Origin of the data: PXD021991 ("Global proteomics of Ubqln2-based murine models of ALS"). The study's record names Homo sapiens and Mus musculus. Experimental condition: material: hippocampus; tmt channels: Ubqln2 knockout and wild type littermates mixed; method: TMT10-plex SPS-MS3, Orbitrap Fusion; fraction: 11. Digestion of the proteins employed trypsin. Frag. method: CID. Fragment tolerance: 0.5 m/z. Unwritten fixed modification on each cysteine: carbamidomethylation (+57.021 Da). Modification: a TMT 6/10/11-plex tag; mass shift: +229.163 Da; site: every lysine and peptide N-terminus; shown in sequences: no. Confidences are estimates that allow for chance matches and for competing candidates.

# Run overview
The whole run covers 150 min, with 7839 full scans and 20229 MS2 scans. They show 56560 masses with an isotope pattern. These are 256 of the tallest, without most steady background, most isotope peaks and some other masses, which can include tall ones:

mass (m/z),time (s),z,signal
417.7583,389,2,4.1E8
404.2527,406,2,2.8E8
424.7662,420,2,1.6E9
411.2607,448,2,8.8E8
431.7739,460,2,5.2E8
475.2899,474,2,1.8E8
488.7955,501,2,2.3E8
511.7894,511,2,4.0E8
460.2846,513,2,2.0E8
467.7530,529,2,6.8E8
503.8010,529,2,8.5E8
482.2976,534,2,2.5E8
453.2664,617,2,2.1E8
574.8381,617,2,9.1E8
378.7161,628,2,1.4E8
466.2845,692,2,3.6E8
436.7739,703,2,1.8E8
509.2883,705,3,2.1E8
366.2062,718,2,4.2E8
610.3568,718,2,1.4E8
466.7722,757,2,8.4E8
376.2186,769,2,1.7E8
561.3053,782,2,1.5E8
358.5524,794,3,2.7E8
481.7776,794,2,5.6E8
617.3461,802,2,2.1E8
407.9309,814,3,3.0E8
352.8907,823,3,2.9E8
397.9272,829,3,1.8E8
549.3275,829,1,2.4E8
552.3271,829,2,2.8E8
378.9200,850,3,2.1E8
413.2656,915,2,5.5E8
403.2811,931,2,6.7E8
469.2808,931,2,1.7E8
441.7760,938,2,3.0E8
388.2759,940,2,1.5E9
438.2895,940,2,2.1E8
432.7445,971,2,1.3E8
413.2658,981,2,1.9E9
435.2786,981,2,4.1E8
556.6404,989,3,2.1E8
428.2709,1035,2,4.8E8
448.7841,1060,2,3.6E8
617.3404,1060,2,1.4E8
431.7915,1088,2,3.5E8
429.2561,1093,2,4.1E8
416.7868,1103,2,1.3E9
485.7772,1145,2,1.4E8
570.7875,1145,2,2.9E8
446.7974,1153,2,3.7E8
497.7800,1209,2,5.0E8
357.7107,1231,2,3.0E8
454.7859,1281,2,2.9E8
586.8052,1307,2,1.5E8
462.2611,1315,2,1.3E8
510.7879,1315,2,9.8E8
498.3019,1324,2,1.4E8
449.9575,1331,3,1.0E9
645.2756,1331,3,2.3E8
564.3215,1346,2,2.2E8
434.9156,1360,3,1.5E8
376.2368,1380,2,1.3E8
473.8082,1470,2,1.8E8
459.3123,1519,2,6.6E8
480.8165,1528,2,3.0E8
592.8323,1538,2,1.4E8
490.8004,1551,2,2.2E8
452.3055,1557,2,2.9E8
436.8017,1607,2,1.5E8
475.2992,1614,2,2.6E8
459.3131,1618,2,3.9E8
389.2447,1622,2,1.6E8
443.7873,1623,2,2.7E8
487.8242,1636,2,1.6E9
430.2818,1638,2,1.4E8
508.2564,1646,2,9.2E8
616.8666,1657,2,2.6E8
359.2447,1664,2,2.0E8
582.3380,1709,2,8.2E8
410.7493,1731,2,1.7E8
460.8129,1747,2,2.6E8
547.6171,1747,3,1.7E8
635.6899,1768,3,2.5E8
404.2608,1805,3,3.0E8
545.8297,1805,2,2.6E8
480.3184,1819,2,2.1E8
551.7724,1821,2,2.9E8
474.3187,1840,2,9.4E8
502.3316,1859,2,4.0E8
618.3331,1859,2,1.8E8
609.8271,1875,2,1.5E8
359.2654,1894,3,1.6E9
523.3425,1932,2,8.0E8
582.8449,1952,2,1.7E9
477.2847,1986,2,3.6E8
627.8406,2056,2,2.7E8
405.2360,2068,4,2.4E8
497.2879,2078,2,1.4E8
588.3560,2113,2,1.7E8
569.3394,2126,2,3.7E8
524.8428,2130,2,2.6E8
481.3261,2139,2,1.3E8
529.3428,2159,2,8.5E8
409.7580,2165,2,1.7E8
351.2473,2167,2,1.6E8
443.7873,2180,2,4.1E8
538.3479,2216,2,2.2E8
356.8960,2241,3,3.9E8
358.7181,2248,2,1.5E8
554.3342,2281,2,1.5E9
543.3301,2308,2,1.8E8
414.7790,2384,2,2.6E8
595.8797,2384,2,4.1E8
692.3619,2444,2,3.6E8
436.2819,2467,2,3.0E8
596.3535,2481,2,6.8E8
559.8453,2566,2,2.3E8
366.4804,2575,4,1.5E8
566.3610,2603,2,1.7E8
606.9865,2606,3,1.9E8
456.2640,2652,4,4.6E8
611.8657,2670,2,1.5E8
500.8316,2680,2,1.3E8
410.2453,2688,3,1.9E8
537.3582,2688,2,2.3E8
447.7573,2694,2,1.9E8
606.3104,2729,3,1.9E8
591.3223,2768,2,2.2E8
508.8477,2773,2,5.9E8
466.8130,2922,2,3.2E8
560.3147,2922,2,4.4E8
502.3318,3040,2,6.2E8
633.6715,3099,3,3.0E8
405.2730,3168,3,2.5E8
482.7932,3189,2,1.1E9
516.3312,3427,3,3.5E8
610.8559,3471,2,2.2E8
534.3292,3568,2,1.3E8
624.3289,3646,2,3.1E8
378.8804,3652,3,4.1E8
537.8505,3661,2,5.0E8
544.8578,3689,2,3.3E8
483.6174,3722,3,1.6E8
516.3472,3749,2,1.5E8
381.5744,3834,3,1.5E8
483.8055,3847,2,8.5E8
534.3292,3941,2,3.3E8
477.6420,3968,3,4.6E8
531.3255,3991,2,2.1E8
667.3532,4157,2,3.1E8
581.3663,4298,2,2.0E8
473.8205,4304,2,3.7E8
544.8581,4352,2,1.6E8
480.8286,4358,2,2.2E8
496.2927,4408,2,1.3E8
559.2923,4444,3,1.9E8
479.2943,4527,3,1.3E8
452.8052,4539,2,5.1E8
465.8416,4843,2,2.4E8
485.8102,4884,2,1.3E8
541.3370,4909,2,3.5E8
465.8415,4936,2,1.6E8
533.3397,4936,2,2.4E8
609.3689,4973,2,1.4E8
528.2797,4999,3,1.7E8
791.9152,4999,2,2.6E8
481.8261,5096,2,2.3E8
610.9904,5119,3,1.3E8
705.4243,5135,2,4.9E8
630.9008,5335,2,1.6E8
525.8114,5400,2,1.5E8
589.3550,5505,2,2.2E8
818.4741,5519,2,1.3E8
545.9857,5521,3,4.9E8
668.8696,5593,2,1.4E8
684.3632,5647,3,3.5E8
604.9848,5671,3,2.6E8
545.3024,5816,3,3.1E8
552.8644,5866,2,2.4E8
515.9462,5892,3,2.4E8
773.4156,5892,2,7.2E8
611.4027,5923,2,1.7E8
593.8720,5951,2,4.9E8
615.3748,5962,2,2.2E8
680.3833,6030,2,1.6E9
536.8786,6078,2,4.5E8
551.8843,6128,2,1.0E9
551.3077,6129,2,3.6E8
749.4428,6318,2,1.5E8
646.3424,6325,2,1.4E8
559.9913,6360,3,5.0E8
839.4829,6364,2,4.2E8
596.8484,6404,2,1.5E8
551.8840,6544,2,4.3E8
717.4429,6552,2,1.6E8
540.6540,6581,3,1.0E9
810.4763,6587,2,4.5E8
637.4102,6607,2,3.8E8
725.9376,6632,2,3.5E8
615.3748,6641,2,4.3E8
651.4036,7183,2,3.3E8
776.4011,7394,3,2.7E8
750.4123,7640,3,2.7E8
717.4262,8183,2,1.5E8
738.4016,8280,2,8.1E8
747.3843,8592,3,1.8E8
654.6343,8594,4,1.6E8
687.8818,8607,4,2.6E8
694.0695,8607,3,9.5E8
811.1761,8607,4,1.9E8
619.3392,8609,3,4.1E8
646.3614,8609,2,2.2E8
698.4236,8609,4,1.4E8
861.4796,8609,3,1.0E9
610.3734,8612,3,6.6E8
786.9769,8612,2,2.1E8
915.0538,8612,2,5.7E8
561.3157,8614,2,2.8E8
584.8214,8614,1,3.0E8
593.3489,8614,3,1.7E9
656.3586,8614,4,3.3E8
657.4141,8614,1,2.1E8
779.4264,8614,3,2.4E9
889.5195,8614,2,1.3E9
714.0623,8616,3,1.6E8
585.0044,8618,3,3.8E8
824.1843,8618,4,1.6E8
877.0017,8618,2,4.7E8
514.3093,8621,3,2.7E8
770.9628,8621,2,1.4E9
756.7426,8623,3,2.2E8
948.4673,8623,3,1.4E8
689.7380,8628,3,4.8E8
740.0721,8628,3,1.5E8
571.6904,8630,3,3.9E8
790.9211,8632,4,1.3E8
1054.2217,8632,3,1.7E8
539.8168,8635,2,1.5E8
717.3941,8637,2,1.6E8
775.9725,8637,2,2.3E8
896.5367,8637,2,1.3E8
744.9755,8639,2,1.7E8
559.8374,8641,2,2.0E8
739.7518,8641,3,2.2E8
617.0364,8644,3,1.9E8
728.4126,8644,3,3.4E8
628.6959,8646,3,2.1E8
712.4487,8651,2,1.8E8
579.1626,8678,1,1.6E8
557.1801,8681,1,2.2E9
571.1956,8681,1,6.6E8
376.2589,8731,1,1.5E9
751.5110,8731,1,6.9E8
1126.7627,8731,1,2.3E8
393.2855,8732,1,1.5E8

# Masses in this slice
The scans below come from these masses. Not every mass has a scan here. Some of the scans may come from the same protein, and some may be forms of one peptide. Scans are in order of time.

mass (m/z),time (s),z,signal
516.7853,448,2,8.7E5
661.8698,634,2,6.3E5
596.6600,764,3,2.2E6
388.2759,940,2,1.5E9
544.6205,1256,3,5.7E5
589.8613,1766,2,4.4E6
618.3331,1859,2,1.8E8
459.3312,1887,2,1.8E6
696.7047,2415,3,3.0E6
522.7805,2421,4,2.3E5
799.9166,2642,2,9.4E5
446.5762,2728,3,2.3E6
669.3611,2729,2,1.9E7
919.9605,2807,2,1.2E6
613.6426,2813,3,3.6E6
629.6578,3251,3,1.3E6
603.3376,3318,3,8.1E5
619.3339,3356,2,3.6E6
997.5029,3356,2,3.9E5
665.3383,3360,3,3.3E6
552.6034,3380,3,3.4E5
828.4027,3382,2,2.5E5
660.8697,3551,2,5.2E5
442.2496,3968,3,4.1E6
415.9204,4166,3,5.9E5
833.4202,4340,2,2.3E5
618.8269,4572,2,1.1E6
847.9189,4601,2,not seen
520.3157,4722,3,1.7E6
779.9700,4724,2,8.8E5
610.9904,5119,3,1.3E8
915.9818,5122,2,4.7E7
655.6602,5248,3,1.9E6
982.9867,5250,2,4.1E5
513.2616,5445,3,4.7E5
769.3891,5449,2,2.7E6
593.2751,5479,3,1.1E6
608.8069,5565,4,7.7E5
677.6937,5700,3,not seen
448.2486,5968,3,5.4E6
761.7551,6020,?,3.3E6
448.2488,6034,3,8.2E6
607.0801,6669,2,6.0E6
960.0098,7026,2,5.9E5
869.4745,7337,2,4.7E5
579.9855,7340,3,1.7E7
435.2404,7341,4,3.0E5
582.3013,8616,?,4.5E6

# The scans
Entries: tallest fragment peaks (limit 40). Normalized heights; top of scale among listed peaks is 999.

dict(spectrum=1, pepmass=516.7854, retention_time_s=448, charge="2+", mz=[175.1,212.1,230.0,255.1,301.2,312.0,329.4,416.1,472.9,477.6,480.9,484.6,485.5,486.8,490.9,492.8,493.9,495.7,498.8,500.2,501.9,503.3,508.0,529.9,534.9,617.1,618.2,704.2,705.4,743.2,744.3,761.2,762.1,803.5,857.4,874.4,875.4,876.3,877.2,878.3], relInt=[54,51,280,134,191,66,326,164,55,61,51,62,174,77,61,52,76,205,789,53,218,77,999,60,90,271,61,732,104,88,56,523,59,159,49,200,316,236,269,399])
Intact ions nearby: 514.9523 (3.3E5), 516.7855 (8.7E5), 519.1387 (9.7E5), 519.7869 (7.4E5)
Candidate: VSSNSGPR
P(correct): 99%
Other possibilities: none close
Peak identities:
m/z 508.0: precursor-H2O(2+)
m/z 704.2: y_7
m/z 761.2: b_6
m/z 329.4: b_1 or y_3
m/z 617.1: y_6 or b_4
m/z 301.2: a_1
m/z 416.1: y_4 or b_2
m/z 255.1: y_2-NH3
m/z 743.2: b_6-H2O
m/z 503.3: b_3
m/z 312.0: y_3-NH3
m/z 762.1: b_6 M+1
m/z 175.1: y_1

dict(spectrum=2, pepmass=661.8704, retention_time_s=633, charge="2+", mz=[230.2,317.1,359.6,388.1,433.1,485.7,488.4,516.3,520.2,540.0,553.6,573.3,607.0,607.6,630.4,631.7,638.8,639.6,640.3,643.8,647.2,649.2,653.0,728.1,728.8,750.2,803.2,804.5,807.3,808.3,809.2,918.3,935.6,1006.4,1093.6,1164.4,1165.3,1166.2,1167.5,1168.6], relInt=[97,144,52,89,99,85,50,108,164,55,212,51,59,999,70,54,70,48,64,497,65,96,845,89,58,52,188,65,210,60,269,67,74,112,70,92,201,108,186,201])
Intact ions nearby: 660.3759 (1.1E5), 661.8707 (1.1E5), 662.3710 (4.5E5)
Candidate: SAQGTESGK
P(correct): 99%
Other possibilities: none close
Peak identities:
m/z 653.0: precursor-H2O(2+)
m/z 807.3: y_6
m/z 803.2: b_6
m/z 520.2: y_3
m/z 317.1: b_1
m/z 1006.4: y_8
m/z 516.3: b_3
m/z 433.1: y_2
m/z 649.2: y_4
m/z 388.1: b_2
m/z 918.3: y_7-NH3
m/z 808.3: y_6 M+1
m/z 750.2: y_5
m/z 573.3: b_4

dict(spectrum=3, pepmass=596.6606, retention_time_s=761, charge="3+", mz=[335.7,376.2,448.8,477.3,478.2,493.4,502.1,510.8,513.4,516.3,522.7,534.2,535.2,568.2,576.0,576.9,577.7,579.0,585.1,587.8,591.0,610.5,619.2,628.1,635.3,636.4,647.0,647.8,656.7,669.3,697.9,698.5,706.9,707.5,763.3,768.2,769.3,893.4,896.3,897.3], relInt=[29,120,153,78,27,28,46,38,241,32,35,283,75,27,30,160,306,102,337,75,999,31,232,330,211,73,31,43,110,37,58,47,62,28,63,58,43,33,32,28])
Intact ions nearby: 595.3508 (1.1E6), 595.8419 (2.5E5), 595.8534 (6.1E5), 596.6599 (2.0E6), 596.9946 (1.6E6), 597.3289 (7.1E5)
Candidate: SHSQVQEQTGTK
P(correct): 99%
Other possibilities: none close
Peak identities:
m/z 628.1: b_9(2+)
m/z 577.7: b_8(2+)
m/z 534.2: y_3
m/z 513.4: b_7(2+)
m/z 619.2: b_9-NH3(2+) or b_9-H2O(2+)
m/z 635.3: y_4
m/z 448.8: b_6(2+)
m/z 376.2: y_1
m/z 656.7: b_10(2+)
m/z 477.3: y_2
m/z 535.2: y_3 M+1
m/z 636.4: y_4 M+1
m/z 763.3: y_5
m/z 706.9: b_11(2+)
m/z 768.2: b_5
m/z 510.8: y_7(2+)
m/z 669.3: b_4
m/z 516.3: y_3-H2O
m/z 478.2: y_2 M+1

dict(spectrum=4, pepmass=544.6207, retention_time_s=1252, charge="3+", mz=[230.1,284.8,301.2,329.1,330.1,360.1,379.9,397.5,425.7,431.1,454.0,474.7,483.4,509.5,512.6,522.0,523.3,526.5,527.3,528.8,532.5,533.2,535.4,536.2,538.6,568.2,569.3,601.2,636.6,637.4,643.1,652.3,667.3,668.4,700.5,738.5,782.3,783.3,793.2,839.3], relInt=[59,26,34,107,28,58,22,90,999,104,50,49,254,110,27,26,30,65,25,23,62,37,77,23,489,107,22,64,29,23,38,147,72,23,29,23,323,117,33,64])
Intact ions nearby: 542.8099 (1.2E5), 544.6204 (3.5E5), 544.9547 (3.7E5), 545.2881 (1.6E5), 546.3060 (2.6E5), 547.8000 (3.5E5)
Candidate: VPGPSN[+0.9840]GPQHAQGR
P(correct): 98%
Other possibilities: none close
Peak identities:
m/z 425.7: y_8(2+)
m/z 538.6: precursor-H2O(3+)
m/z 782.3: b_6
m/z 483.4: y_9(2+)
m/z 652.3: y_13(2+)
m/z 783.3: b_6 M+1
m/z 568.2: y_5
m/z 329.1: b_1
m/z 431.1: y_4
m/z 397.5: y_7(2+)
m/z 667.3: b_5
m/z 839.3: b_7
m/z 601.2: b_10(2+)
m/z 360.1: y_3
m/z 668.4: b_5 M+1
m/z 569.3: y_5 M+1

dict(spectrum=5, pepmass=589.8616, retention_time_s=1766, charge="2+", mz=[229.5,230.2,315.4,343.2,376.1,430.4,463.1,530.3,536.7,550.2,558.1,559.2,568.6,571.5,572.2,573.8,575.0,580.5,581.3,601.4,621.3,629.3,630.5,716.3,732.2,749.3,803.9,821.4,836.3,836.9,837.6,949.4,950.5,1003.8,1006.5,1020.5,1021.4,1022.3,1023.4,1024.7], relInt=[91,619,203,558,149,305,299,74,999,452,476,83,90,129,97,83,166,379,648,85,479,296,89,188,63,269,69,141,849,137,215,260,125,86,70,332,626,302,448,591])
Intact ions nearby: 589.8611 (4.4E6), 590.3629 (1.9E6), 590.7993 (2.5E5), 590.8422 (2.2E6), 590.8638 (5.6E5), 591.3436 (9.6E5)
Candidate: LSQASSK
P(correct): 99%
Other possibilities: none close
Peak identities:
m/z 836.3: y_6
m/z 343.2: b_1
m/z 621.3: y_4
m/z 550.2: y_3
m/z 580.5: precursor-H2O(2+)
m/z 430.4: b_2
m/z 463.1: y_2
m/z 629.3: b_4
m/z 749.3: y_5
m/z 716.3: b_5
m/z 376.1: y_1
m/z 530.3: a_3
m/z 732.2: y_5-NH3

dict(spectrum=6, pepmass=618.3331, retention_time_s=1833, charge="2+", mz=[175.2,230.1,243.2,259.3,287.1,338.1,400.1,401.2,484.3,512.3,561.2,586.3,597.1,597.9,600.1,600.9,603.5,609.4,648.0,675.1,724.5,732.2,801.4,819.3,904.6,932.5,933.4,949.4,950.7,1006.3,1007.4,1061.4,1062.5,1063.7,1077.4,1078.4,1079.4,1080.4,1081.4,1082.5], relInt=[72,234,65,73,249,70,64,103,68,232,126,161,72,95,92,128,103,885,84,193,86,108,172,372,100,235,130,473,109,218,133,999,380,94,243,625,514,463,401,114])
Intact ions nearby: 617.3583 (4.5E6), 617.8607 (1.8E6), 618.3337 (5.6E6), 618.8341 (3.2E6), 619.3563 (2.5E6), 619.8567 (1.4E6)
Candidate: GPQYGSLER
P(correct): 99%
Other possibilities: none close
Peak identities:
m/z 1061.4: b_8
m/z 609.4: precursor-H2O(2+)
m/z 949.4: y_8
m/z 1062.5: b_8 M+1
m/z 819.3: b_6
m/z 287.1: b_1
m/z 932.5: b_7
m/z 512.3: b_3
m/z 801.4: b_6-H2O
m/z 933.4: b_7 M+1
m/z 561.2: y_5
m/z 732.2: b_5
m/z 724.5: y_6
m/z 259.3: a_1
m/z 175.2: y_1
m/z 484.3: a_3
m/z 400.1: y_3-NH3

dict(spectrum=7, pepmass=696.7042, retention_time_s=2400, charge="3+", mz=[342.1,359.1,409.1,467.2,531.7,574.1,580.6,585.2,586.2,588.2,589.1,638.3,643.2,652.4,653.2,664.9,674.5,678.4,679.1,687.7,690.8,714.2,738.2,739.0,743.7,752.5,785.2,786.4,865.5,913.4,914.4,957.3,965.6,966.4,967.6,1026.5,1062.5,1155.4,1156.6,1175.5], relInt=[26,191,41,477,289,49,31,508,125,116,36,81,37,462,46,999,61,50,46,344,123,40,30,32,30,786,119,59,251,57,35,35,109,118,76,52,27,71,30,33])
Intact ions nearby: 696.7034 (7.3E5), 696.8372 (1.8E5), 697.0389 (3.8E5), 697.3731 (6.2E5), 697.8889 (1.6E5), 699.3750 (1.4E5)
Candidate: KGSSDELQAEPEPSR
P(correct): 99%
Other possibilities: none close
Peak identities:
m/z 752.5: b_10(2+)
m/z 585.2: y_5
m/z 467.2: b_5(2+)
m/z 652.4: b_8(2+)
m/z 687.7: b_9(2+)
m/z 531.7: b_6(2+)
m/z 865.5: b_12(2+)
m/z 359.1: y_3
m/z 586.2: y_5 M+1
m/z 690.8: precursor-H2O(3+)
m/z 785.2: y_7
m/z 588.2: b_7(2+)
m/z 1155.4: y_10
m/z 913.4: y_8
m/z 1026.5: y_9
m/z 914.4: y_8 M+1
m/z 957.3: b_14(2+)
m/z 1175.5: b_7
m/z 1062.5: b_6
m/z 342.1: y_3-NH3

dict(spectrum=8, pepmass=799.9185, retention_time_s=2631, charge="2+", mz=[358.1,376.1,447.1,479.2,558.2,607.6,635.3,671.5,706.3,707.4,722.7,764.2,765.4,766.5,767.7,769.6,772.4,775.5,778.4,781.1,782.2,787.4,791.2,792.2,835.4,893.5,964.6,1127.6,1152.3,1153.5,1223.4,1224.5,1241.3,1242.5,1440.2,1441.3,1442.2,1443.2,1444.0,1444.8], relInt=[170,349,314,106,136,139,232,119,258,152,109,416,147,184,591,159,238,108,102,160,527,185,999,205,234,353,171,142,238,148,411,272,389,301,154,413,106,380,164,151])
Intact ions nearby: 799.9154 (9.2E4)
Candidate: QNYEEMQAK
P(correct): 99%
Other possibilities: none close
Peak identities:
m/z 791.2: precursor-H2O(2+)
m/z 764.2: b_4
m/z 1223.4: b_8
m/z 376.1: y_1
m/z 447.1: y_2
m/z 1224.5: b_8 M+1
m/z 706.3: y_4
m/z 1152.3: b_7
m/z 835.4: y_5
m/z 635.3: b_3
m/z 358.1: b_1
m/z 707.4: y_4 M+1
m/z 1153.5: b_7 M+1
m/z 765.4: b_4 M+1
m/z 1127.6: y_7
m/z 558.2: y_3-NH3

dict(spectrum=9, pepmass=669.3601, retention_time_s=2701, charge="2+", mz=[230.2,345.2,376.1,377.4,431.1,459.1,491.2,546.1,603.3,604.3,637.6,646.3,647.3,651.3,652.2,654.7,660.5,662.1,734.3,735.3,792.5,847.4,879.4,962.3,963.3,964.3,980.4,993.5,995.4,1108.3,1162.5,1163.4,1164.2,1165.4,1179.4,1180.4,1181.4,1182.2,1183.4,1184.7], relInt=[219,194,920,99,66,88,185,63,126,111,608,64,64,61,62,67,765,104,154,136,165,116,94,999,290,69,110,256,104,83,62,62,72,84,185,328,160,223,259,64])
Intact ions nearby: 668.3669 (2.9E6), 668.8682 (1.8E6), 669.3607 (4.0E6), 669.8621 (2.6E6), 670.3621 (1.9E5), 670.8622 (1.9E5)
Candidate: DNSGMIDK
P(correct): 99%
Other possibilities: none close
Peak identities:
m/z 962.3: b_7
m/z 376.1: y_1
m/z 660.5: precursor-H2O(2+)
m/z 963.3: b_7 M+1
m/z 993.5: y_7
m/z 345.2: b_1
m/z 491.2: y_2
m/z 792.5: y_5
m/z 734.3: b_5
m/z 735.3: y_4
m/z 603.3: b_4
m/z 847.4: b_6
m/z 604.3: y_3
m/z 879.4: y_6
m/z 459.1: b_2
m/z 546.1: b_3

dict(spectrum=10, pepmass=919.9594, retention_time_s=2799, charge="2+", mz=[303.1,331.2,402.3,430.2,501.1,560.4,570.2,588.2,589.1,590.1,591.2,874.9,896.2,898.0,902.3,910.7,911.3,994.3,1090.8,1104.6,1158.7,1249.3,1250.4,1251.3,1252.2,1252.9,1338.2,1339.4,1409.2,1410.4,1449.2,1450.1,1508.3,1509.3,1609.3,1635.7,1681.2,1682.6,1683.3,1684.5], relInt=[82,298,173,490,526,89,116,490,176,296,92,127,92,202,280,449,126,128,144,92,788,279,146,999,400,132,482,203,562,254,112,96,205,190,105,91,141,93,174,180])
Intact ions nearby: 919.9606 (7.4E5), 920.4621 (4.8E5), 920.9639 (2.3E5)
Candidate: TVASPCSSTESLSQR
P(correct): 99%
Other possibilities: none close
Peak identities:
m/z 1251.3: y_11
m/z 1409.2: y_13
m/z 501.1: b_3
m/z 588.2: b_4
m/z 430.2: b_2
m/z 1338.2: y_12
m/z 910.7: precursor-H2O(2+)
m/z 1252.2: y_11 M+1
m/z 331.2: b_1
m/z 590.1: y_5
m/z 1249.3: b_10
m/z 1410.4: y_13 M+1
m/z 1508.3: y_14
m/z 1339.4: y_12 M+1
m/z 1509.3: y_14 M+1
m/z 589.1: b_4 M+1
m/z 1250.4: b_10 M+1
m/z 994.3: y_9
m/z 570.2: b_4-H2O
m/z 591.2: y_5 M+1
m/z 303.1: y_2 or a_1

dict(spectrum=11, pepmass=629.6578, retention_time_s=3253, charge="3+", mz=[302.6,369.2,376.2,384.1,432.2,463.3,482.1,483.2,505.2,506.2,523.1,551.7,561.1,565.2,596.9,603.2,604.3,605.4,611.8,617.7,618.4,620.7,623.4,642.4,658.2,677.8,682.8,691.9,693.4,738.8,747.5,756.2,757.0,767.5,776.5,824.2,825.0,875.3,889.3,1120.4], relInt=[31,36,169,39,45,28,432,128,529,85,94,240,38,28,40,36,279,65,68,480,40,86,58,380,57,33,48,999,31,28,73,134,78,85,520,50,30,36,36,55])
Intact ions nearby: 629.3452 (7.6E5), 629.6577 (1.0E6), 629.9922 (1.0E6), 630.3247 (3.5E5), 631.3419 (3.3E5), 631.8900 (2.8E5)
Candidate: TTPECGSTGYVEK
P(correct): 99%
Other possibilities: none close
Peak identities:
m/z 691.9: b_11(2+)
m/z 505.2: y_2
m/z 482.1: b_7(2+)
m/z 642.4: b_10(2+)
m/z 604.3: y_3
m/z 551.7: b_9-H2O(2+)
m/z 376.2: y_1
m/z 756.2: b_12(2+)
m/z 523.1: b_8-H2O(2+)
m/z 767.5: y_4
m/z 506.2: y_2 M+1
m/z 605.4: y_3 M+1
m/z 658.2: b_4
m/z 1120.4: b_9
m/z 824.2: y_5
m/z 682.8: b_11-H2O(2+)
m/z 432.2: b_2
m/z 384.1: y_4(2+)
m/z 875.3: b_6
m/z 302.6: y_3(2+)
m/z 463.3: y_6(2+)

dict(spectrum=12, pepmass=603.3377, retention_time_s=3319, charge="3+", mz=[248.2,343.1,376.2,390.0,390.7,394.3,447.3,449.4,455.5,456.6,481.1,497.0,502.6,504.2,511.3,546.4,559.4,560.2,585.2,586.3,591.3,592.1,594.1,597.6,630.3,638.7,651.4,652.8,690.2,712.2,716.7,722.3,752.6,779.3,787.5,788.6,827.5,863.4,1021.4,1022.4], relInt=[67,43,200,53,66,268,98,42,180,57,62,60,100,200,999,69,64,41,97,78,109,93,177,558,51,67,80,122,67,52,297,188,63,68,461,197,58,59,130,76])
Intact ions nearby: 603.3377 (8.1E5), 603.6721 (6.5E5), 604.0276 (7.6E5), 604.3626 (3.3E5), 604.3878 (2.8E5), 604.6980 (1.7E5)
Candidate: NHGLQNQPWQK
P(correct): 99%
Other possibilities: none close
Peak identities:
m/z 511.3: b_7(2+)
m/z 597.6: precursor-H2O(3+)
m/z 787.5: y_4
m/z 716.7: b_10(2+)
m/z 394.3: y_4(2+)
m/z 504.2: y_2
m/z 376.2: y_1
m/z 788.6: y_4 M+1
m/z 1021.4: b_7
m/z 652.8: b_9(2+)
m/z 502.6: b_7-H2O(2+) or b_7-NH3(2+)
m/z 447.3: b_6(2+)
m/z 651.4: b_4
m/z 1022.4: b_7 M+1
m/z 779.3: b_5
m/z 690.2: y_3
m/z 481.1: b_2
m/z 390.0: b_5(2+)

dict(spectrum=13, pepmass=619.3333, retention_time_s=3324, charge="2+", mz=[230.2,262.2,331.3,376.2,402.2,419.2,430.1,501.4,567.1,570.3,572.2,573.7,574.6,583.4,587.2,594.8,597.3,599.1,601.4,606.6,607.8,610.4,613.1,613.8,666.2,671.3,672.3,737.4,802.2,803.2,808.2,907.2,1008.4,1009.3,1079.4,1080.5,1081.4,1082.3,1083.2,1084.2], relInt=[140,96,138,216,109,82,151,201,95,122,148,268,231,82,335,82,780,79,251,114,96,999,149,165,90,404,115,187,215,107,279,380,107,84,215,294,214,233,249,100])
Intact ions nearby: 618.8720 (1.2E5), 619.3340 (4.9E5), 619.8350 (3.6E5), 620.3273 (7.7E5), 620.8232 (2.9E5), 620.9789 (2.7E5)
Candidate: TVAAVMTCR
P(correct): 99%
Other possibilities: none close
Peak identities:
m/z 610.4: precursor-H2O(2+)
m/z 671.3: b_5
m/z 907.2: y_8
m/z 808.2: y_7
m/z 802.2: b_6
m/z 501.4: b_3
m/z 737.4: y_6
m/z 430.1: b_2
m/z 572.2: b_4
m/z 331.3: b_1
m/z 672.3: b_5 M+1
m/z 402.2: a_2
m/z 803.2: b_6 M+1
m/z 567.1: y_4
m/z 666.2: y_5

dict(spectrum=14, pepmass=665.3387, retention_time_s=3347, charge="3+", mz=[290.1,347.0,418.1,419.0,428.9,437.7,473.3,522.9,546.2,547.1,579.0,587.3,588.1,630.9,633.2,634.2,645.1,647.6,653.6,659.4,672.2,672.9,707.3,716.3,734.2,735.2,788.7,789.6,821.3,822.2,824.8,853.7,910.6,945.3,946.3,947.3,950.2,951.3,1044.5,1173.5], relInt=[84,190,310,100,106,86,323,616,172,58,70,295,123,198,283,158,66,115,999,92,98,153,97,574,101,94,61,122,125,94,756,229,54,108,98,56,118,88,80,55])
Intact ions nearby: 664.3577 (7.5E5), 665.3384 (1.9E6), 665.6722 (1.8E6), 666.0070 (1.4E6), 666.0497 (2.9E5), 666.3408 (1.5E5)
Candidate: TLSNATGAVESTSQAGDR
P(correct): 99%
Other possibilities: none close
Peak identities:
m/z 824.8: b_15(2+)
m/z 522.9: b_9(2+)
m/z 716.3: b_5
m/z 473.3: b_8(2+)
m/z 418.1: y_4
m/z 587.3: b_10(2+)
m/z 633.2: y_6
m/z 630.9: b_11(2+) or y_13-H2O(2+)
m/z 347.0: y_3
m/z 546.2: y_5
m/z 821.3: y_8
m/z 950.2: y_9
m/z 945.3: b_8
m/z 734.2: y_7
m/z 419.0: y_4 M+1
m/z 672.2: b_12-H2O(2+)
m/z 659.4: precursor-H2O(3+)
m/z 951.3: y_9 M+1
m/z 437.7: b_7(2+)
m/z 290.1: y_2
m/z 1044.5: b_9
m/z 645.1: b_4
m/z 788.7: b_14(2+)
m/z 547.1: y_5 M+1
m/z 1173.5: b_10
m/z 910.6: b_17(2+)

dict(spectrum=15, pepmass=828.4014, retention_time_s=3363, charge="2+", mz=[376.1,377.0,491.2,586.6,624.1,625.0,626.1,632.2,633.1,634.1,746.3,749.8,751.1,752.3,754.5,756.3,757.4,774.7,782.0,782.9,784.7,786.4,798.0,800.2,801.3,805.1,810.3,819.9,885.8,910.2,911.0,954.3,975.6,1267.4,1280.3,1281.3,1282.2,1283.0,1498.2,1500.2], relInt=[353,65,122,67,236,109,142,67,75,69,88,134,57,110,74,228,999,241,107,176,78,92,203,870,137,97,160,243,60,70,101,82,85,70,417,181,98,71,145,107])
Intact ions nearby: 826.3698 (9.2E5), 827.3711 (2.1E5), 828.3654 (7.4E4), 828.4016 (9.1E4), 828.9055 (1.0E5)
Candidate: CNEICCVDK
P(correct): 95%
Other possibilities: none close
Peak identities:
m/z 1280.3: b_8
m/z 376.1: y_1
m/z 1281.3: b_8 M+1
m/z 491.2: y_2
m/z 746.3: b_4
m/z 633.1: b_3
m/z 910.2: y_5
m/z 377.0: y_1 M+1

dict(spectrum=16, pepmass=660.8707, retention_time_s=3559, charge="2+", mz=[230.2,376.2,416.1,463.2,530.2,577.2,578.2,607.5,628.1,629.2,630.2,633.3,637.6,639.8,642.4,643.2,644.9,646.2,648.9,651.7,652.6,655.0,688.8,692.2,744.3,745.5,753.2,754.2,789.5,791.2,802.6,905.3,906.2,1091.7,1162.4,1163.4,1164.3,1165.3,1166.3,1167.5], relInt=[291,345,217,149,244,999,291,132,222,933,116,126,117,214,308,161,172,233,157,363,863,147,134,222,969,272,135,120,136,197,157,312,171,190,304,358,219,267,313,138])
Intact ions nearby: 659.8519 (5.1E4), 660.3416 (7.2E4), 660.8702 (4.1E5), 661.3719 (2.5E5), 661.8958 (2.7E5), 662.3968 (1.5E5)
Candidate: WNVDNSK
P(correct): 99%
Other possibilities: none close
Peak identities:
m/z 577.2: y_3
m/z 744.3: b_4
m/z 629.2: b_3
m/z 652.6: precursor-NH3(2+)
m/z 651.7: precursor-H2O(2+)
m/z 376.2: y_1
m/z 905.3: y_6
m/z 578.2: y_3 M+1
m/z 530.2: b_2
m/z 692.2: y_4
m/z 416.1: b_1
m/z 791.2: y_5
m/z 906.2: y_6 M+1
m/z 463.2: y_2
m/z 630.2: b_3 M+1

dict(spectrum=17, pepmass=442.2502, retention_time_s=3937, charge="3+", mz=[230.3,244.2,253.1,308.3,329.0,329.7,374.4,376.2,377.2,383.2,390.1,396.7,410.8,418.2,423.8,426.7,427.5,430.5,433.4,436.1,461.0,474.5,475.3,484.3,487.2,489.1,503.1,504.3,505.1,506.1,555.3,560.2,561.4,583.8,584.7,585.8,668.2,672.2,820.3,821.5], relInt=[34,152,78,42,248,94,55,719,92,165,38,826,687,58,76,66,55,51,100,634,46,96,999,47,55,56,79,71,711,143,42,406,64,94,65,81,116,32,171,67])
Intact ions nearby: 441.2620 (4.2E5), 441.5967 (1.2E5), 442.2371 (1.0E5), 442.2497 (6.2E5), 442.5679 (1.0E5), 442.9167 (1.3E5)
Candidate: LCGPYEK
P(correct): 98%
Other possibilities: none close
Peak identities:
m/z 475.3: b_6(2+)
m/z 376.2: y_1
m/z 505.1: y_2
m/z 410.8: b_5(2+)
m/z 436.1: precursor-H2O(3+)
m/z 560.2: b_3
m/z 329.0: b_4(2+)
m/z 820.3: b_5
m/z 383.2: y_4(2+)
m/z 506.1: y_2 M+1
m/z 668.2: y_3
m/z 377.2: y_1 M+1
m/z 503.1: b_2
m/z 253.1: y_2(2+)
m/z 561.4: b_3 M+1
m/z 487.2: y_2-H2O

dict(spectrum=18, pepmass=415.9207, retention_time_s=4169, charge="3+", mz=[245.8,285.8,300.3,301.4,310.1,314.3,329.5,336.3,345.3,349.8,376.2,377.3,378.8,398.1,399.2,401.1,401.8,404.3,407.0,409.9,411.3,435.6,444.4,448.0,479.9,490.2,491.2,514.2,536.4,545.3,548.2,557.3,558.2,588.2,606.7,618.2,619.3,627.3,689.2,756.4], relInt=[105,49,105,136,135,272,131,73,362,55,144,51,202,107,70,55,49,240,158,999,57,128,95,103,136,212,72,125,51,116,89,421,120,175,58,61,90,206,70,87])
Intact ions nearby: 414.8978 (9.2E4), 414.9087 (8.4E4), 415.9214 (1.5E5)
Candidate: RAAVETTLR
P(correct): 85%
Other possibilities: none close
Peak identities:
m/z 409.9: precursor-H2O(3+)
m/z 314.3: b_4(2+)
m/z 490.2: y_4
m/z 627.3: b_4
m/z 378.8: b_5(2+)
m/z 479.9: b_7(2+)
m/z 310.1: y_5(2+)
m/z 245.8: y_4(2+)
m/z 619.3: y_5
m/z 756.4: b_5
m/z 491.2: y_4 M+1
m/z 536.4: b_8(2+)

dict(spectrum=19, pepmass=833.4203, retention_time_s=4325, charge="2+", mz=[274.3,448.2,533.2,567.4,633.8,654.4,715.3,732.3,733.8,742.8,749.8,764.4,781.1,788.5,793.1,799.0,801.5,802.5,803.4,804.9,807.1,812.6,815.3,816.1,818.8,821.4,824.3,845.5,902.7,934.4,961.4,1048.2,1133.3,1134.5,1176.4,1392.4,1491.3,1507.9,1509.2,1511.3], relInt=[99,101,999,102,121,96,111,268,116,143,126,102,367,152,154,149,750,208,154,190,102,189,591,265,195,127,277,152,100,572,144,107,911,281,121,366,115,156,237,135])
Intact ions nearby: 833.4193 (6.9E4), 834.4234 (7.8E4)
Candidate: STDGSSGLPTMEVR
P(correct): 90%
Other possibilities: none close
Peak identities:
m/z 533.2: b_3
m/z 1133.3: y_11
m/z 934.4: b_8
m/z 1392.4: b_12
m/z 1134.5: y_11 M+1
m/z 824.3: precursor-H2O(2+)
m/z 732.3: y_6
m/z 845.5: y_7
m/z 821.4: b_7
m/z 715.3: y_6-NH3
m/z 567.4: y_11(2+)
m/z 764.4: b_6
m/z 274.3: y_2

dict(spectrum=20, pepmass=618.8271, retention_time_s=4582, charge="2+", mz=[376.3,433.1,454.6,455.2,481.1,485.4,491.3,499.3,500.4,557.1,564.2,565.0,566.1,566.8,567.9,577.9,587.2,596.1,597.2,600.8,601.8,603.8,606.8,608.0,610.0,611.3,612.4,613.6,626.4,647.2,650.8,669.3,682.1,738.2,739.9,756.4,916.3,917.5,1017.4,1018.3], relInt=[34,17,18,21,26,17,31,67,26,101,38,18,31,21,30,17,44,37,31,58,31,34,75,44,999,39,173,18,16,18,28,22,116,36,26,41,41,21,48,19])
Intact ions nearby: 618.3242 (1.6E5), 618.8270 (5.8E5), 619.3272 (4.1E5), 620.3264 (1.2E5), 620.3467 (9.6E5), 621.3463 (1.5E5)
Candidate: VGLIGSCTNS
P(correct): 99%
Other possibilities: none close
Peak identities:
m/z 610.0: precursor-H2O(2+)
m/z 612.4: b_4
m/z 499.3: b_3
m/z 1017.4: b_8
m/z 756.4: b_6
m/z 916.3: b_7
m/z 738.2: y_7
m/z 500.4: b_3 M+1
m/z 481.1: y_4
m/z 669.3: b_5
m/z 917.5: b_7 M+1
m/z 1018.3: b_8 M+1
m/z 613.6: b_4 M+1

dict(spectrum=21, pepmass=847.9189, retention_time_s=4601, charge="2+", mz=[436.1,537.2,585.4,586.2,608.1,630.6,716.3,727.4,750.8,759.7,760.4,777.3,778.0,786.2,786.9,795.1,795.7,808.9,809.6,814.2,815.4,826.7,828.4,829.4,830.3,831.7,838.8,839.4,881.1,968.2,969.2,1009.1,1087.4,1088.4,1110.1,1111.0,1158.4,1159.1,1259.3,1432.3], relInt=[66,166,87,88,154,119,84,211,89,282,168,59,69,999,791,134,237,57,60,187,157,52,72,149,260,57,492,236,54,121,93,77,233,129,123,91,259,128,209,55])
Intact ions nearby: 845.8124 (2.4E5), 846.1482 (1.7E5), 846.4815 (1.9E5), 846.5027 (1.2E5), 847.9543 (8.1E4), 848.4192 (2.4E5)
Candidate: LLEAASSGEATGDSAS
P(correct): 90%
Other possibilities: none close
Peak identities:
m/z 786.2: a_6
m/z 838.8: precursor-H2O(2+)
m/z 1158.4: b_10
m/z 1087.4: b_9
m/z 727.4: b_5
m/z 1259.3: b_11
m/z 814.2: b_6
m/z 537.2: y_6
m/z 608.1: y_7
m/z 1088.4: b_9 M+1
m/z 1110.1: y_13
m/z 968.2: y_11
m/z 969.2: y_11 M+1
m/z 1111.0: y_13 M+1
m/z 585.4: b_3
m/z 436.1: y_5
m/z 881.1: y_10

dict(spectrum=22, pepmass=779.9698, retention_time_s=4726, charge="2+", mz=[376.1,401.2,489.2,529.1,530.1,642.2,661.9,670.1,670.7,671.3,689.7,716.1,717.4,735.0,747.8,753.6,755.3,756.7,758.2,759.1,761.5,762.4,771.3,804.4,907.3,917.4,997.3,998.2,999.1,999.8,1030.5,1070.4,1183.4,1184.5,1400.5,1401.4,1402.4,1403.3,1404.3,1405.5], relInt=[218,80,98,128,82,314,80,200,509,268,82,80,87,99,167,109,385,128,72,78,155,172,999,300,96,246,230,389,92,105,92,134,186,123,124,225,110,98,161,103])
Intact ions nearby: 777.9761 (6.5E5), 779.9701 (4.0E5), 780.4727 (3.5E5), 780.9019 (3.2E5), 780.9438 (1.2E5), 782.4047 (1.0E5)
Candidate: GNQLISNNIK
P(correct): 99%
Other possibilities: none close
Peak identities:
m/z 755.3: b_5
m/z 642.2: b_4
m/z 804.4: y_5
m/z 917.4: y_6
m/z 376.1: y_1
m/z 1183.4: b_9
m/z 1070.4: b_8
m/z 529.1: b_3
m/z 1184.5: b_9 M+1
m/z 489.2: y_2
m/z 1030.5: y_7
m/z 717.4: y_4
m/z 401.2: b_2

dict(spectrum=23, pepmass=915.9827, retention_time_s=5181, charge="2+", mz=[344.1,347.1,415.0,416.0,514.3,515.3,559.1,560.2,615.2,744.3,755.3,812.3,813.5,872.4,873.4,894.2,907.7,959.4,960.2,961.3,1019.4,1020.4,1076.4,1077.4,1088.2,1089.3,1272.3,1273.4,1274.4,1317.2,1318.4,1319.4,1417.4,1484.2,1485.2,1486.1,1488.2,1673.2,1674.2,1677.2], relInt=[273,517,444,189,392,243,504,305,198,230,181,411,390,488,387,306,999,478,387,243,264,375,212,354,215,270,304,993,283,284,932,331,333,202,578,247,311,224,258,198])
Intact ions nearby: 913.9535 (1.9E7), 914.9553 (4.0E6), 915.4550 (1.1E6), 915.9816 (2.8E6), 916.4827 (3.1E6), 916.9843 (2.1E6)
Candidate: NAVTQEFGPVPDTAR
P(correct): 99%
Other possibilities: none close
Peak identities:
m/z 907.7: precursor-NH3(2+)
m/z 347.1: y_3
m/z 559.1: y_5
m/z 872.4: b_6
m/z 959.4: y_9
m/z 415.0: b_2
m/z 812.3: y_8
m/z 514.3: b_3
m/z 1272.3: b_10
m/z 1317.2: y_12
m/z 344.1: b_1
m/z 1019.4: b_7
m/z 744.3: y_14(2+)
m/z 1088.2: y_10
m/z 1076.4: b_8
m/z 615.2: b_4
m/z 755.3: y_7

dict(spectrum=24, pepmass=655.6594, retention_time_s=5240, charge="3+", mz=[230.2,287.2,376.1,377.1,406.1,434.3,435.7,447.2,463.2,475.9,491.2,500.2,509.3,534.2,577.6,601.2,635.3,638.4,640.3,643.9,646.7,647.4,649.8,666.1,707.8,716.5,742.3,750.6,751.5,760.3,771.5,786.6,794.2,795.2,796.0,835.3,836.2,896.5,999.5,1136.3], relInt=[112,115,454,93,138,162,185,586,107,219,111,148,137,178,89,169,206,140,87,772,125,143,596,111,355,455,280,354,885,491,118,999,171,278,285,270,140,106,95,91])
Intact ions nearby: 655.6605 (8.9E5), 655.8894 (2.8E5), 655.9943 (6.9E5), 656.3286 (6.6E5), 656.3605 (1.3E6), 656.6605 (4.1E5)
Candidate: DNGDYPYFETSAK
P(correct): 90%
Other possibilities: none close
Peak identities:
m/z 649.8: precursor-H2O(3+)
m/z 447.2: y_2
m/z 760.3: b_11(2+)
m/z 716.5: b_10(2+)
m/z 376.1: y_1
m/z 750.6: b_11-H2O(2+)
m/z 795.2: b_12(2+)
m/z 635.3: y_4
m/z 534.2: y_3
m/z 794.2: b_5
m/z 601.2: b_8(2+)
m/z 230.2: b_2(2+)
m/z 666.1: b_9(2+)
m/z 377.1: y_1 M+1

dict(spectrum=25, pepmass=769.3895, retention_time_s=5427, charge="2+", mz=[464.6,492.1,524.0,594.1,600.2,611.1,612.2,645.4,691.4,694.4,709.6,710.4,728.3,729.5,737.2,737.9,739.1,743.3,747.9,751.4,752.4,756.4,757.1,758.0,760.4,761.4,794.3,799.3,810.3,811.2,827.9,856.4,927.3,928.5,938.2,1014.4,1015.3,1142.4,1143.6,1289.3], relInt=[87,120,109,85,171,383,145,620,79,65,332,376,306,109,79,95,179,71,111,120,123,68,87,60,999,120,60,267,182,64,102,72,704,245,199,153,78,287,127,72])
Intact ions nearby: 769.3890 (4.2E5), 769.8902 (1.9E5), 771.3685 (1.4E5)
Candidate: ADALQAGASQFET
P(correct): 99%
Other possibilities: none close
Peak identities:
m/z 760.4: precursor-H2O(2+)
m/z 927.3: b_8
m/z 611.1: y_5
m/z 710.4: b_5-H2O
m/z 728.3: b_5
m/z 1142.4: b_10
m/z 799.3: b_6
m/z 928.5: b_8 M+1
m/z 938.2: y_9
m/z 810.3: y_8
m/z 739.1: y_7
m/z 600.2: b_4
m/z 1014.4: b_9
m/z 612.2: y_5 M+1
m/z 524.0: y_4
m/z 729.5: b_5 M+1
m/z 594.1: y_5-NH3
m/z 1015.3: b_9 M+1
m/z 856.4: b_7
m/z 811.2: y_8 M+1

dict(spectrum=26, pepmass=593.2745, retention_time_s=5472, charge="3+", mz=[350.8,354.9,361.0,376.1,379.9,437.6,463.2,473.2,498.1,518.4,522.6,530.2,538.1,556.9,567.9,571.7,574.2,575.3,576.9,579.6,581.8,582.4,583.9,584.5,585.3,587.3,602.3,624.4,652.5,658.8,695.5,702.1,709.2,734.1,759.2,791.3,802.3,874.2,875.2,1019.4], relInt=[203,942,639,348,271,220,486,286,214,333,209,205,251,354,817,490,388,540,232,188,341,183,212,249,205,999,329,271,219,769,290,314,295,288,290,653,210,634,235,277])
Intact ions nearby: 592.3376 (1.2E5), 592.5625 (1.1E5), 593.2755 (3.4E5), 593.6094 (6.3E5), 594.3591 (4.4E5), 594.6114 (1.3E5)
Candidate: WSACGLDCTHWR
P(correct): 99%
Other possibilities: none close
Peak identities:
m/z 587.3: precursor-H2O(3+)
m/z 791.3: b_5
m/z 361.0: y_2
m/z 874.2: y_6
m/z 574.2: b_3
m/z 709.2: b_10(2+)
m/z 759.2: y_5
m/z 734.1: b_4
m/z 1019.4: b_7
m/z 379.9: y_5(2+)
m/z 875.2: y_6 M+1
m/z 437.6: y_6(2+)
m/z 498.1: y_3
m/z 802.3: b_11(2+)
m/z 522.6: y_8(2+)

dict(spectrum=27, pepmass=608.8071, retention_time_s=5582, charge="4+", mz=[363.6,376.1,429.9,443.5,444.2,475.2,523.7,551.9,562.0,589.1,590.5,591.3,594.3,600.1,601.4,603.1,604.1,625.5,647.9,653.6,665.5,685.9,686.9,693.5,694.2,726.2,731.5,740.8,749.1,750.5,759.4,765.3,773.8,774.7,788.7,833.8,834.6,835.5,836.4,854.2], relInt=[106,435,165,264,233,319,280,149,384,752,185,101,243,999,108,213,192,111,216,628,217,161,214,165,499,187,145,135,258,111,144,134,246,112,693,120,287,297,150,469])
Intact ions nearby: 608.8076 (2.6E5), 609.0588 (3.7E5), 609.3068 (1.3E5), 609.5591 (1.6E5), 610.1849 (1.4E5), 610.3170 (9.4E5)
Candidate: QYLDHCGNLMNMHNVK
P(correct): 99%
Other possibilities: none close
Peak identities:
m/z 600.1: y_13(3+) or b_8-H2O(2+)
m/z 589.1: y_3
m/z 788.7: b_11(2+)
m/z 694.2: y_10(2+)
m/z 854.2: b_12(2+)
m/z 376.1: y_1
m/z 562.0: y_12(3+)
m/z 475.2: y_2
m/z 523.7: b_6(2+)
m/z 749.1: b_4
m/z 773.8: y_11(2+)
m/z 665.5: y_9(2+) or b_9(2+)
m/z 726.2: y_4
m/z 731.5: b_10(2+)

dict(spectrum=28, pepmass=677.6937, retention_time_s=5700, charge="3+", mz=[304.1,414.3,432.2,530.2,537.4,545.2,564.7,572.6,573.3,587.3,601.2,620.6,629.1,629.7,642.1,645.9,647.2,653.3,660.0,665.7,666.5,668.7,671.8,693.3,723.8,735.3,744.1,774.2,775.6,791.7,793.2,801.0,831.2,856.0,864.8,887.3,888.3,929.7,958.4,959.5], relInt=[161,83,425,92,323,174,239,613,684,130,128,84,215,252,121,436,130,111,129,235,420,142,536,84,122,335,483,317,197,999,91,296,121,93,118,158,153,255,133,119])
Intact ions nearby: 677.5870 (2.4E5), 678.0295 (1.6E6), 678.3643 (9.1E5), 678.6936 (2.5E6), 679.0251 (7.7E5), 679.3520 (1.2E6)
Candidate: EGSSLQNQALQTLQER
P(correct): 99%
Other possibilities: none close
Peak identities:
m/z 572.6: b_9(2+)
m/z 671.8: precursor-H2O(3+)
m/z 744.1: b_12(2+)
m/z 432.2: y_3
m/z 537.4: b_8(2+)
m/z 774.2: y_6
m/z 629.7: b_10(2+)
m/z 545.2: y_4
m/z 304.1: y_2
m/z 887.3: y_7
m/z 958.4: y_8
m/z 601.2: y_10(2+)
m/z 831.2: b_6
m/z 864.8: b_14(2+)
m/z 693.3: b_11(2+)

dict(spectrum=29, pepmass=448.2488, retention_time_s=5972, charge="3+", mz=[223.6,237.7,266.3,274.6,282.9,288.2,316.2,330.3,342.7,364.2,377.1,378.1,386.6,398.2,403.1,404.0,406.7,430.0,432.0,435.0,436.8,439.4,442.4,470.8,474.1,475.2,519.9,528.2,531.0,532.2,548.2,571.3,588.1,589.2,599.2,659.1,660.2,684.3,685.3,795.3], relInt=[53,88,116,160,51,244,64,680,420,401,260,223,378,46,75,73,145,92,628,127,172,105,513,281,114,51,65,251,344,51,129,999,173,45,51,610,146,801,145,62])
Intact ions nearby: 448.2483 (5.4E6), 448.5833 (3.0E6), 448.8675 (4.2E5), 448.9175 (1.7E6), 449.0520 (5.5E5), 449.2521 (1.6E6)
Candidate: LMGQMHQLR
P(correct): 90%
Other possibilities: none close
Peak identities:
m/z 684.3: y_5
m/z 330.3: b_4(2+)
m/z 659.1: b_4
m/z 442.4: precursor-H2O(3+)
m/z 342.7: y_5(2+)
m/z 386.6: b_5-H2O(2+)
m/z 531.0: b_3
m/z 528.2: b_7(2+)
m/z 288.2: y_2
m/z 660.2: b_4 M+1
m/z 685.3: y_5 M+1
m/z 406.7: y_6(2+)
m/z 435.0: y_7(2+)
m/z 474.1: b_2
m/z 237.7: b_2(2+)
m/z 795.3: y_6-NH3

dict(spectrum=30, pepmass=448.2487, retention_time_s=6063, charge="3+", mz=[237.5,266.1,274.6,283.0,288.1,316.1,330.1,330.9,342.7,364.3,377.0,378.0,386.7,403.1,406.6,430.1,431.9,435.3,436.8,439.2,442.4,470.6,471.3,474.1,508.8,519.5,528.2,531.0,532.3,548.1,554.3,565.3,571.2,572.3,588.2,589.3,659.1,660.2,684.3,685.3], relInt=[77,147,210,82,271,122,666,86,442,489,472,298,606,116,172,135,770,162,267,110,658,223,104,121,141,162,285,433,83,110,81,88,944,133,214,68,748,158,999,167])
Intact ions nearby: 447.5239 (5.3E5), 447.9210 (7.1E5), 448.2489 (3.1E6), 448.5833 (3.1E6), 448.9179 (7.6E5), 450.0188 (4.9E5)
Same precursor as scan 29, but 2 min later. The peaks in common include scan 29's b_4, b_4(2+), b_7(2+), y_2, y_5, y_5(2+), y_6(2+) and y_7(2+).
Candidate: LMGQMHQLR
P(correct): 85%
Other possibilities: none close
Peak identities:
m/z 684.3: y_5
m/z 659.1: b_4
m/z 330.1: b_4(2+)
m/z 442.4: precursor-H2O(3+)
m/z 386.7: b_5-H2O(2+)
m/z 342.7: y_5(2+)
m/z 528.2: b_7(2+)
m/z 288.1: y_2
m/z 406.6: y_6(2+)
m/z 685.3: y_5 M+1
m/z 435.3: y_7(2+)
m/z 660.2: b_4 M+1
m/z 474.1: b_2
m/z 237.5: b_2(2+)

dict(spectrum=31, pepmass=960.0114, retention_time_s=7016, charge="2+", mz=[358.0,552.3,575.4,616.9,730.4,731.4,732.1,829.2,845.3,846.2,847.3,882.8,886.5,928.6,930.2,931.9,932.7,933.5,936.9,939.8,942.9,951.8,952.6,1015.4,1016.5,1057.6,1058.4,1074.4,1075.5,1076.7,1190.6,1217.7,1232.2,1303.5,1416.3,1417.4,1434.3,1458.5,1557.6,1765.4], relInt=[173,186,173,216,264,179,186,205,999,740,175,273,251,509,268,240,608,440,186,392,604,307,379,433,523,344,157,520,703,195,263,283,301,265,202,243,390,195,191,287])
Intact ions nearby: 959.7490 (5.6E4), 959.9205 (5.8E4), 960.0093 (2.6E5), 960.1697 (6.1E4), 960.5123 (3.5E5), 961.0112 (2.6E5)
Candidate: QQMLDQEELLVSTR
P(correct): 90%
Other possibilities: none close
Peak identities:
m/z 845.3: b_5
m/z 1074.4: y_9
m/z 951.8: precursor-NH3(2+)
m/z 730.4: b_4
m/z 575.4: y_5
m/z 358.0: b_1

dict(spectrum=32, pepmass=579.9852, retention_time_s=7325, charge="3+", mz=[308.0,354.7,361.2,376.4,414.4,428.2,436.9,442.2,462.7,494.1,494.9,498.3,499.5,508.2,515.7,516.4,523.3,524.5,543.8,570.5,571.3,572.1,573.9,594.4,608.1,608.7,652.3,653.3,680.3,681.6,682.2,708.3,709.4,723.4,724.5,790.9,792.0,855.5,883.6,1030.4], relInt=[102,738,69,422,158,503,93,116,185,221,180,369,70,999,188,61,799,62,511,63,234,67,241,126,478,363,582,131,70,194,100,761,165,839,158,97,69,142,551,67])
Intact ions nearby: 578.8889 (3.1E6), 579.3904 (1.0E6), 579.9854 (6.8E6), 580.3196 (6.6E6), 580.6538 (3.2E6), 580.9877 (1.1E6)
Candidate: LVEHFCAEFK
P(correct): 99%
Other possibilities: none close
Peak identities:
m/z 508.2: b_6(2+)
m/z 723.4: y_4
m/z 523.3: y_2
m/z 708.3: b_4
m/z 354.7: b_4(2+)
m/z 652.3: y_3
m/z 883.6: y_5
m/z 543.8: b_7(2+)
m/z 428.2: b_5(2+)
m/z 608.1: b_8(2+)
m/z 376.4: y_1
m/z 573.9: precursor-H2O(3+)
m/z 571.3: b_3
m/z 681.6: b_9(2+)
m/z 515.7: y_6(2+)
m/z 709.4: b_4 M+1
m/z 414.4: a_2
m/z 724.5: y_4 M+1
m/z 855.5: b_5
m/z 653.3: y_3 M+1
m/z 442.2: b_2 or y_5(2+)
m/z 680.3: a_4
m/z 572.1: b_3 M+1
m/z 1030.4: y_6

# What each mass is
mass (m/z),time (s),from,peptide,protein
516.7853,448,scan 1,VSSNSGPR,Icam5
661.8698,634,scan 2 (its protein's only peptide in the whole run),SAQGTESGK,Smg6 (rests on one peptide)
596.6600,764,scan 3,SHSQVQEQTGTK,Rpap1
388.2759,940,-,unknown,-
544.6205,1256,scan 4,VPGPSN[+0.9840]GPQHAQGR,Nos1
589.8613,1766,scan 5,LSQASSK,Pik3r1
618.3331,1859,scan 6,GPQYGSLER,Pacsin1
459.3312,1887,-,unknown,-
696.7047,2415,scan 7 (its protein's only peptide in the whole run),KGSSDELQAEPEPSR,Dlg1 (rests on one peptide)
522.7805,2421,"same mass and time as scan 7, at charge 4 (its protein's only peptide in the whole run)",KGSSDELQAEPEPSR,Dlg1 (rests on one peptide)
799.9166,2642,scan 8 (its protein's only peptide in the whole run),QNYEEMQAK,Polr2m (rests on one peptide)
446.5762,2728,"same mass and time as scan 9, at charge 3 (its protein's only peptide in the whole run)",DNSGMIDK,Pdcd6 (rests on one peptide)
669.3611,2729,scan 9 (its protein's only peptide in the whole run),DNSGMIDK,Pdcd6 (rests on one peptide)
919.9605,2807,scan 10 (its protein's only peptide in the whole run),TVASPCSSTESLSQR,Zbtb18 (rests on one peptide)
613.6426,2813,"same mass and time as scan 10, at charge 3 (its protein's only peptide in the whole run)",TVASPCSSTESLSQR,Zbtb18 (rests on one peptide)
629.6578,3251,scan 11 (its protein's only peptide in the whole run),TTPECGSTGYVEK,Jtb (rests on one peptide)
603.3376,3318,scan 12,NHGLQNQPWQK,Nfx1
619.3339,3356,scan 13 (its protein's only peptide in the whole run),TVAAVMTCR,Emc1 (rests on one peptide)
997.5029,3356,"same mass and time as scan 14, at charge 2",TLSNATGAVESTSQAGDR,Pacsin1
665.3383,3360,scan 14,TLSNATGAVESTSQAGDR,Pacsin1
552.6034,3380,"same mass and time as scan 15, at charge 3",CNEICCVDK,Nfx1
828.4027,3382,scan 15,CNEICCVDK,Nfx1
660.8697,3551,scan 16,WNVDNSK,Golga5
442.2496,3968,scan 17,LCGPYEK,Hsph1
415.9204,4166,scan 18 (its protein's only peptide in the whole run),RAAVETTLR,CGN (rests on one peptide)
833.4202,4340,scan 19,STDGSSGLPTMEVR,Unc5a
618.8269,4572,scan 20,VGLIGSCTNS,Aco2
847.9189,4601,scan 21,LLEAASSGEATGDSAS,Thtpa
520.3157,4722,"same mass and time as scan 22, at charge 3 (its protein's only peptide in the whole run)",GNQLISNNIK,Clcn6 (rests on one peptide)
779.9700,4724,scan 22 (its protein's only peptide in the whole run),GNQLISNNIK,Clcn6 (rests on one peptide)
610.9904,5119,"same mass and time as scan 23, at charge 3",NAVTQEFGPVPDTAR,Aco2
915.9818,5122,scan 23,NAVTQEFGPVPDTAR,Aco2
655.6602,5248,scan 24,DNGDYPYFETSAK,Rab9a
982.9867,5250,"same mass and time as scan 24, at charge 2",DNGDYPYFETSAK,Rab9a
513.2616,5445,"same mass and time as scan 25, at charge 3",ADALQAGASQFET,Vamp2 (or a close relative)
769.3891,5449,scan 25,ADALQAGASQFET,Vamp2 (or a close relative)
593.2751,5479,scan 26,WSACGLDCTHWR,Unc5a
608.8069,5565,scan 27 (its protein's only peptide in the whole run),QYLDHCGNLMNMHNVK,Cdk18 (rests on one peptide)
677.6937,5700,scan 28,EGSSLQNQALQTLQER,Golga5
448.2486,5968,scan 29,LMGQMHQLR,Golga5
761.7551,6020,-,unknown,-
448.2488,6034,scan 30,LMGQMHQLR,Golga5
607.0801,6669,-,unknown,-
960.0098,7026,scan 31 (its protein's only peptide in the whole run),QQMLDQEELLVSTR,Kif5a (rests on one peptide)
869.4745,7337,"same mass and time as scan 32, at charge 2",LVEHFCAEFK,Hsph1
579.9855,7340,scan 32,LVEHFCAEFK,Hsph1
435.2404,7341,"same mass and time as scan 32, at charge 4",LVEHFCAEFK,Hsph1
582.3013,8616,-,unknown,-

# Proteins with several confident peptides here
- Scans 6 and 14: 2 peptides of Protein kinase C and casein kinase substrate in neurons protein 1 (Pacsin1, Q61644). These scans cover residues 71-79 and 324-341 of its 441 residues.
- Scans 12 and 15: 2 peptides of Transcriptional repressor NF-X1 (Nfx1, B1AY10). These scans cover residues 95-105 and 693-701 of its 1114 residues.
- Scans 16, 28, 29 and 30: 3 peptides of Golgin subfamily A member 5 (Golga5, Q9QYE6). These scans cover residues 267-273, 336-351 and 483-491 of its 729 residues.
- Scans 17 and 32: 2 peptides of Heat shock protein 105 kDa (Hsph1, Q61699). These scans cover residues 240-249 and 650-656 of its 858 residues.
- Scans 19 and 26: 2 peptides of Netrin receptor UNC5A (Unc5a, Q8K1S4). These scans cover residues 92-105 and 307-318 of its 898 residues.
- Scans 20 and 23: 2 peptides of Aconitate hydratase, mitochondrial (Aco2, Q99KI0). These scans cover residues 379-388 and 634-648 of its 780 residues.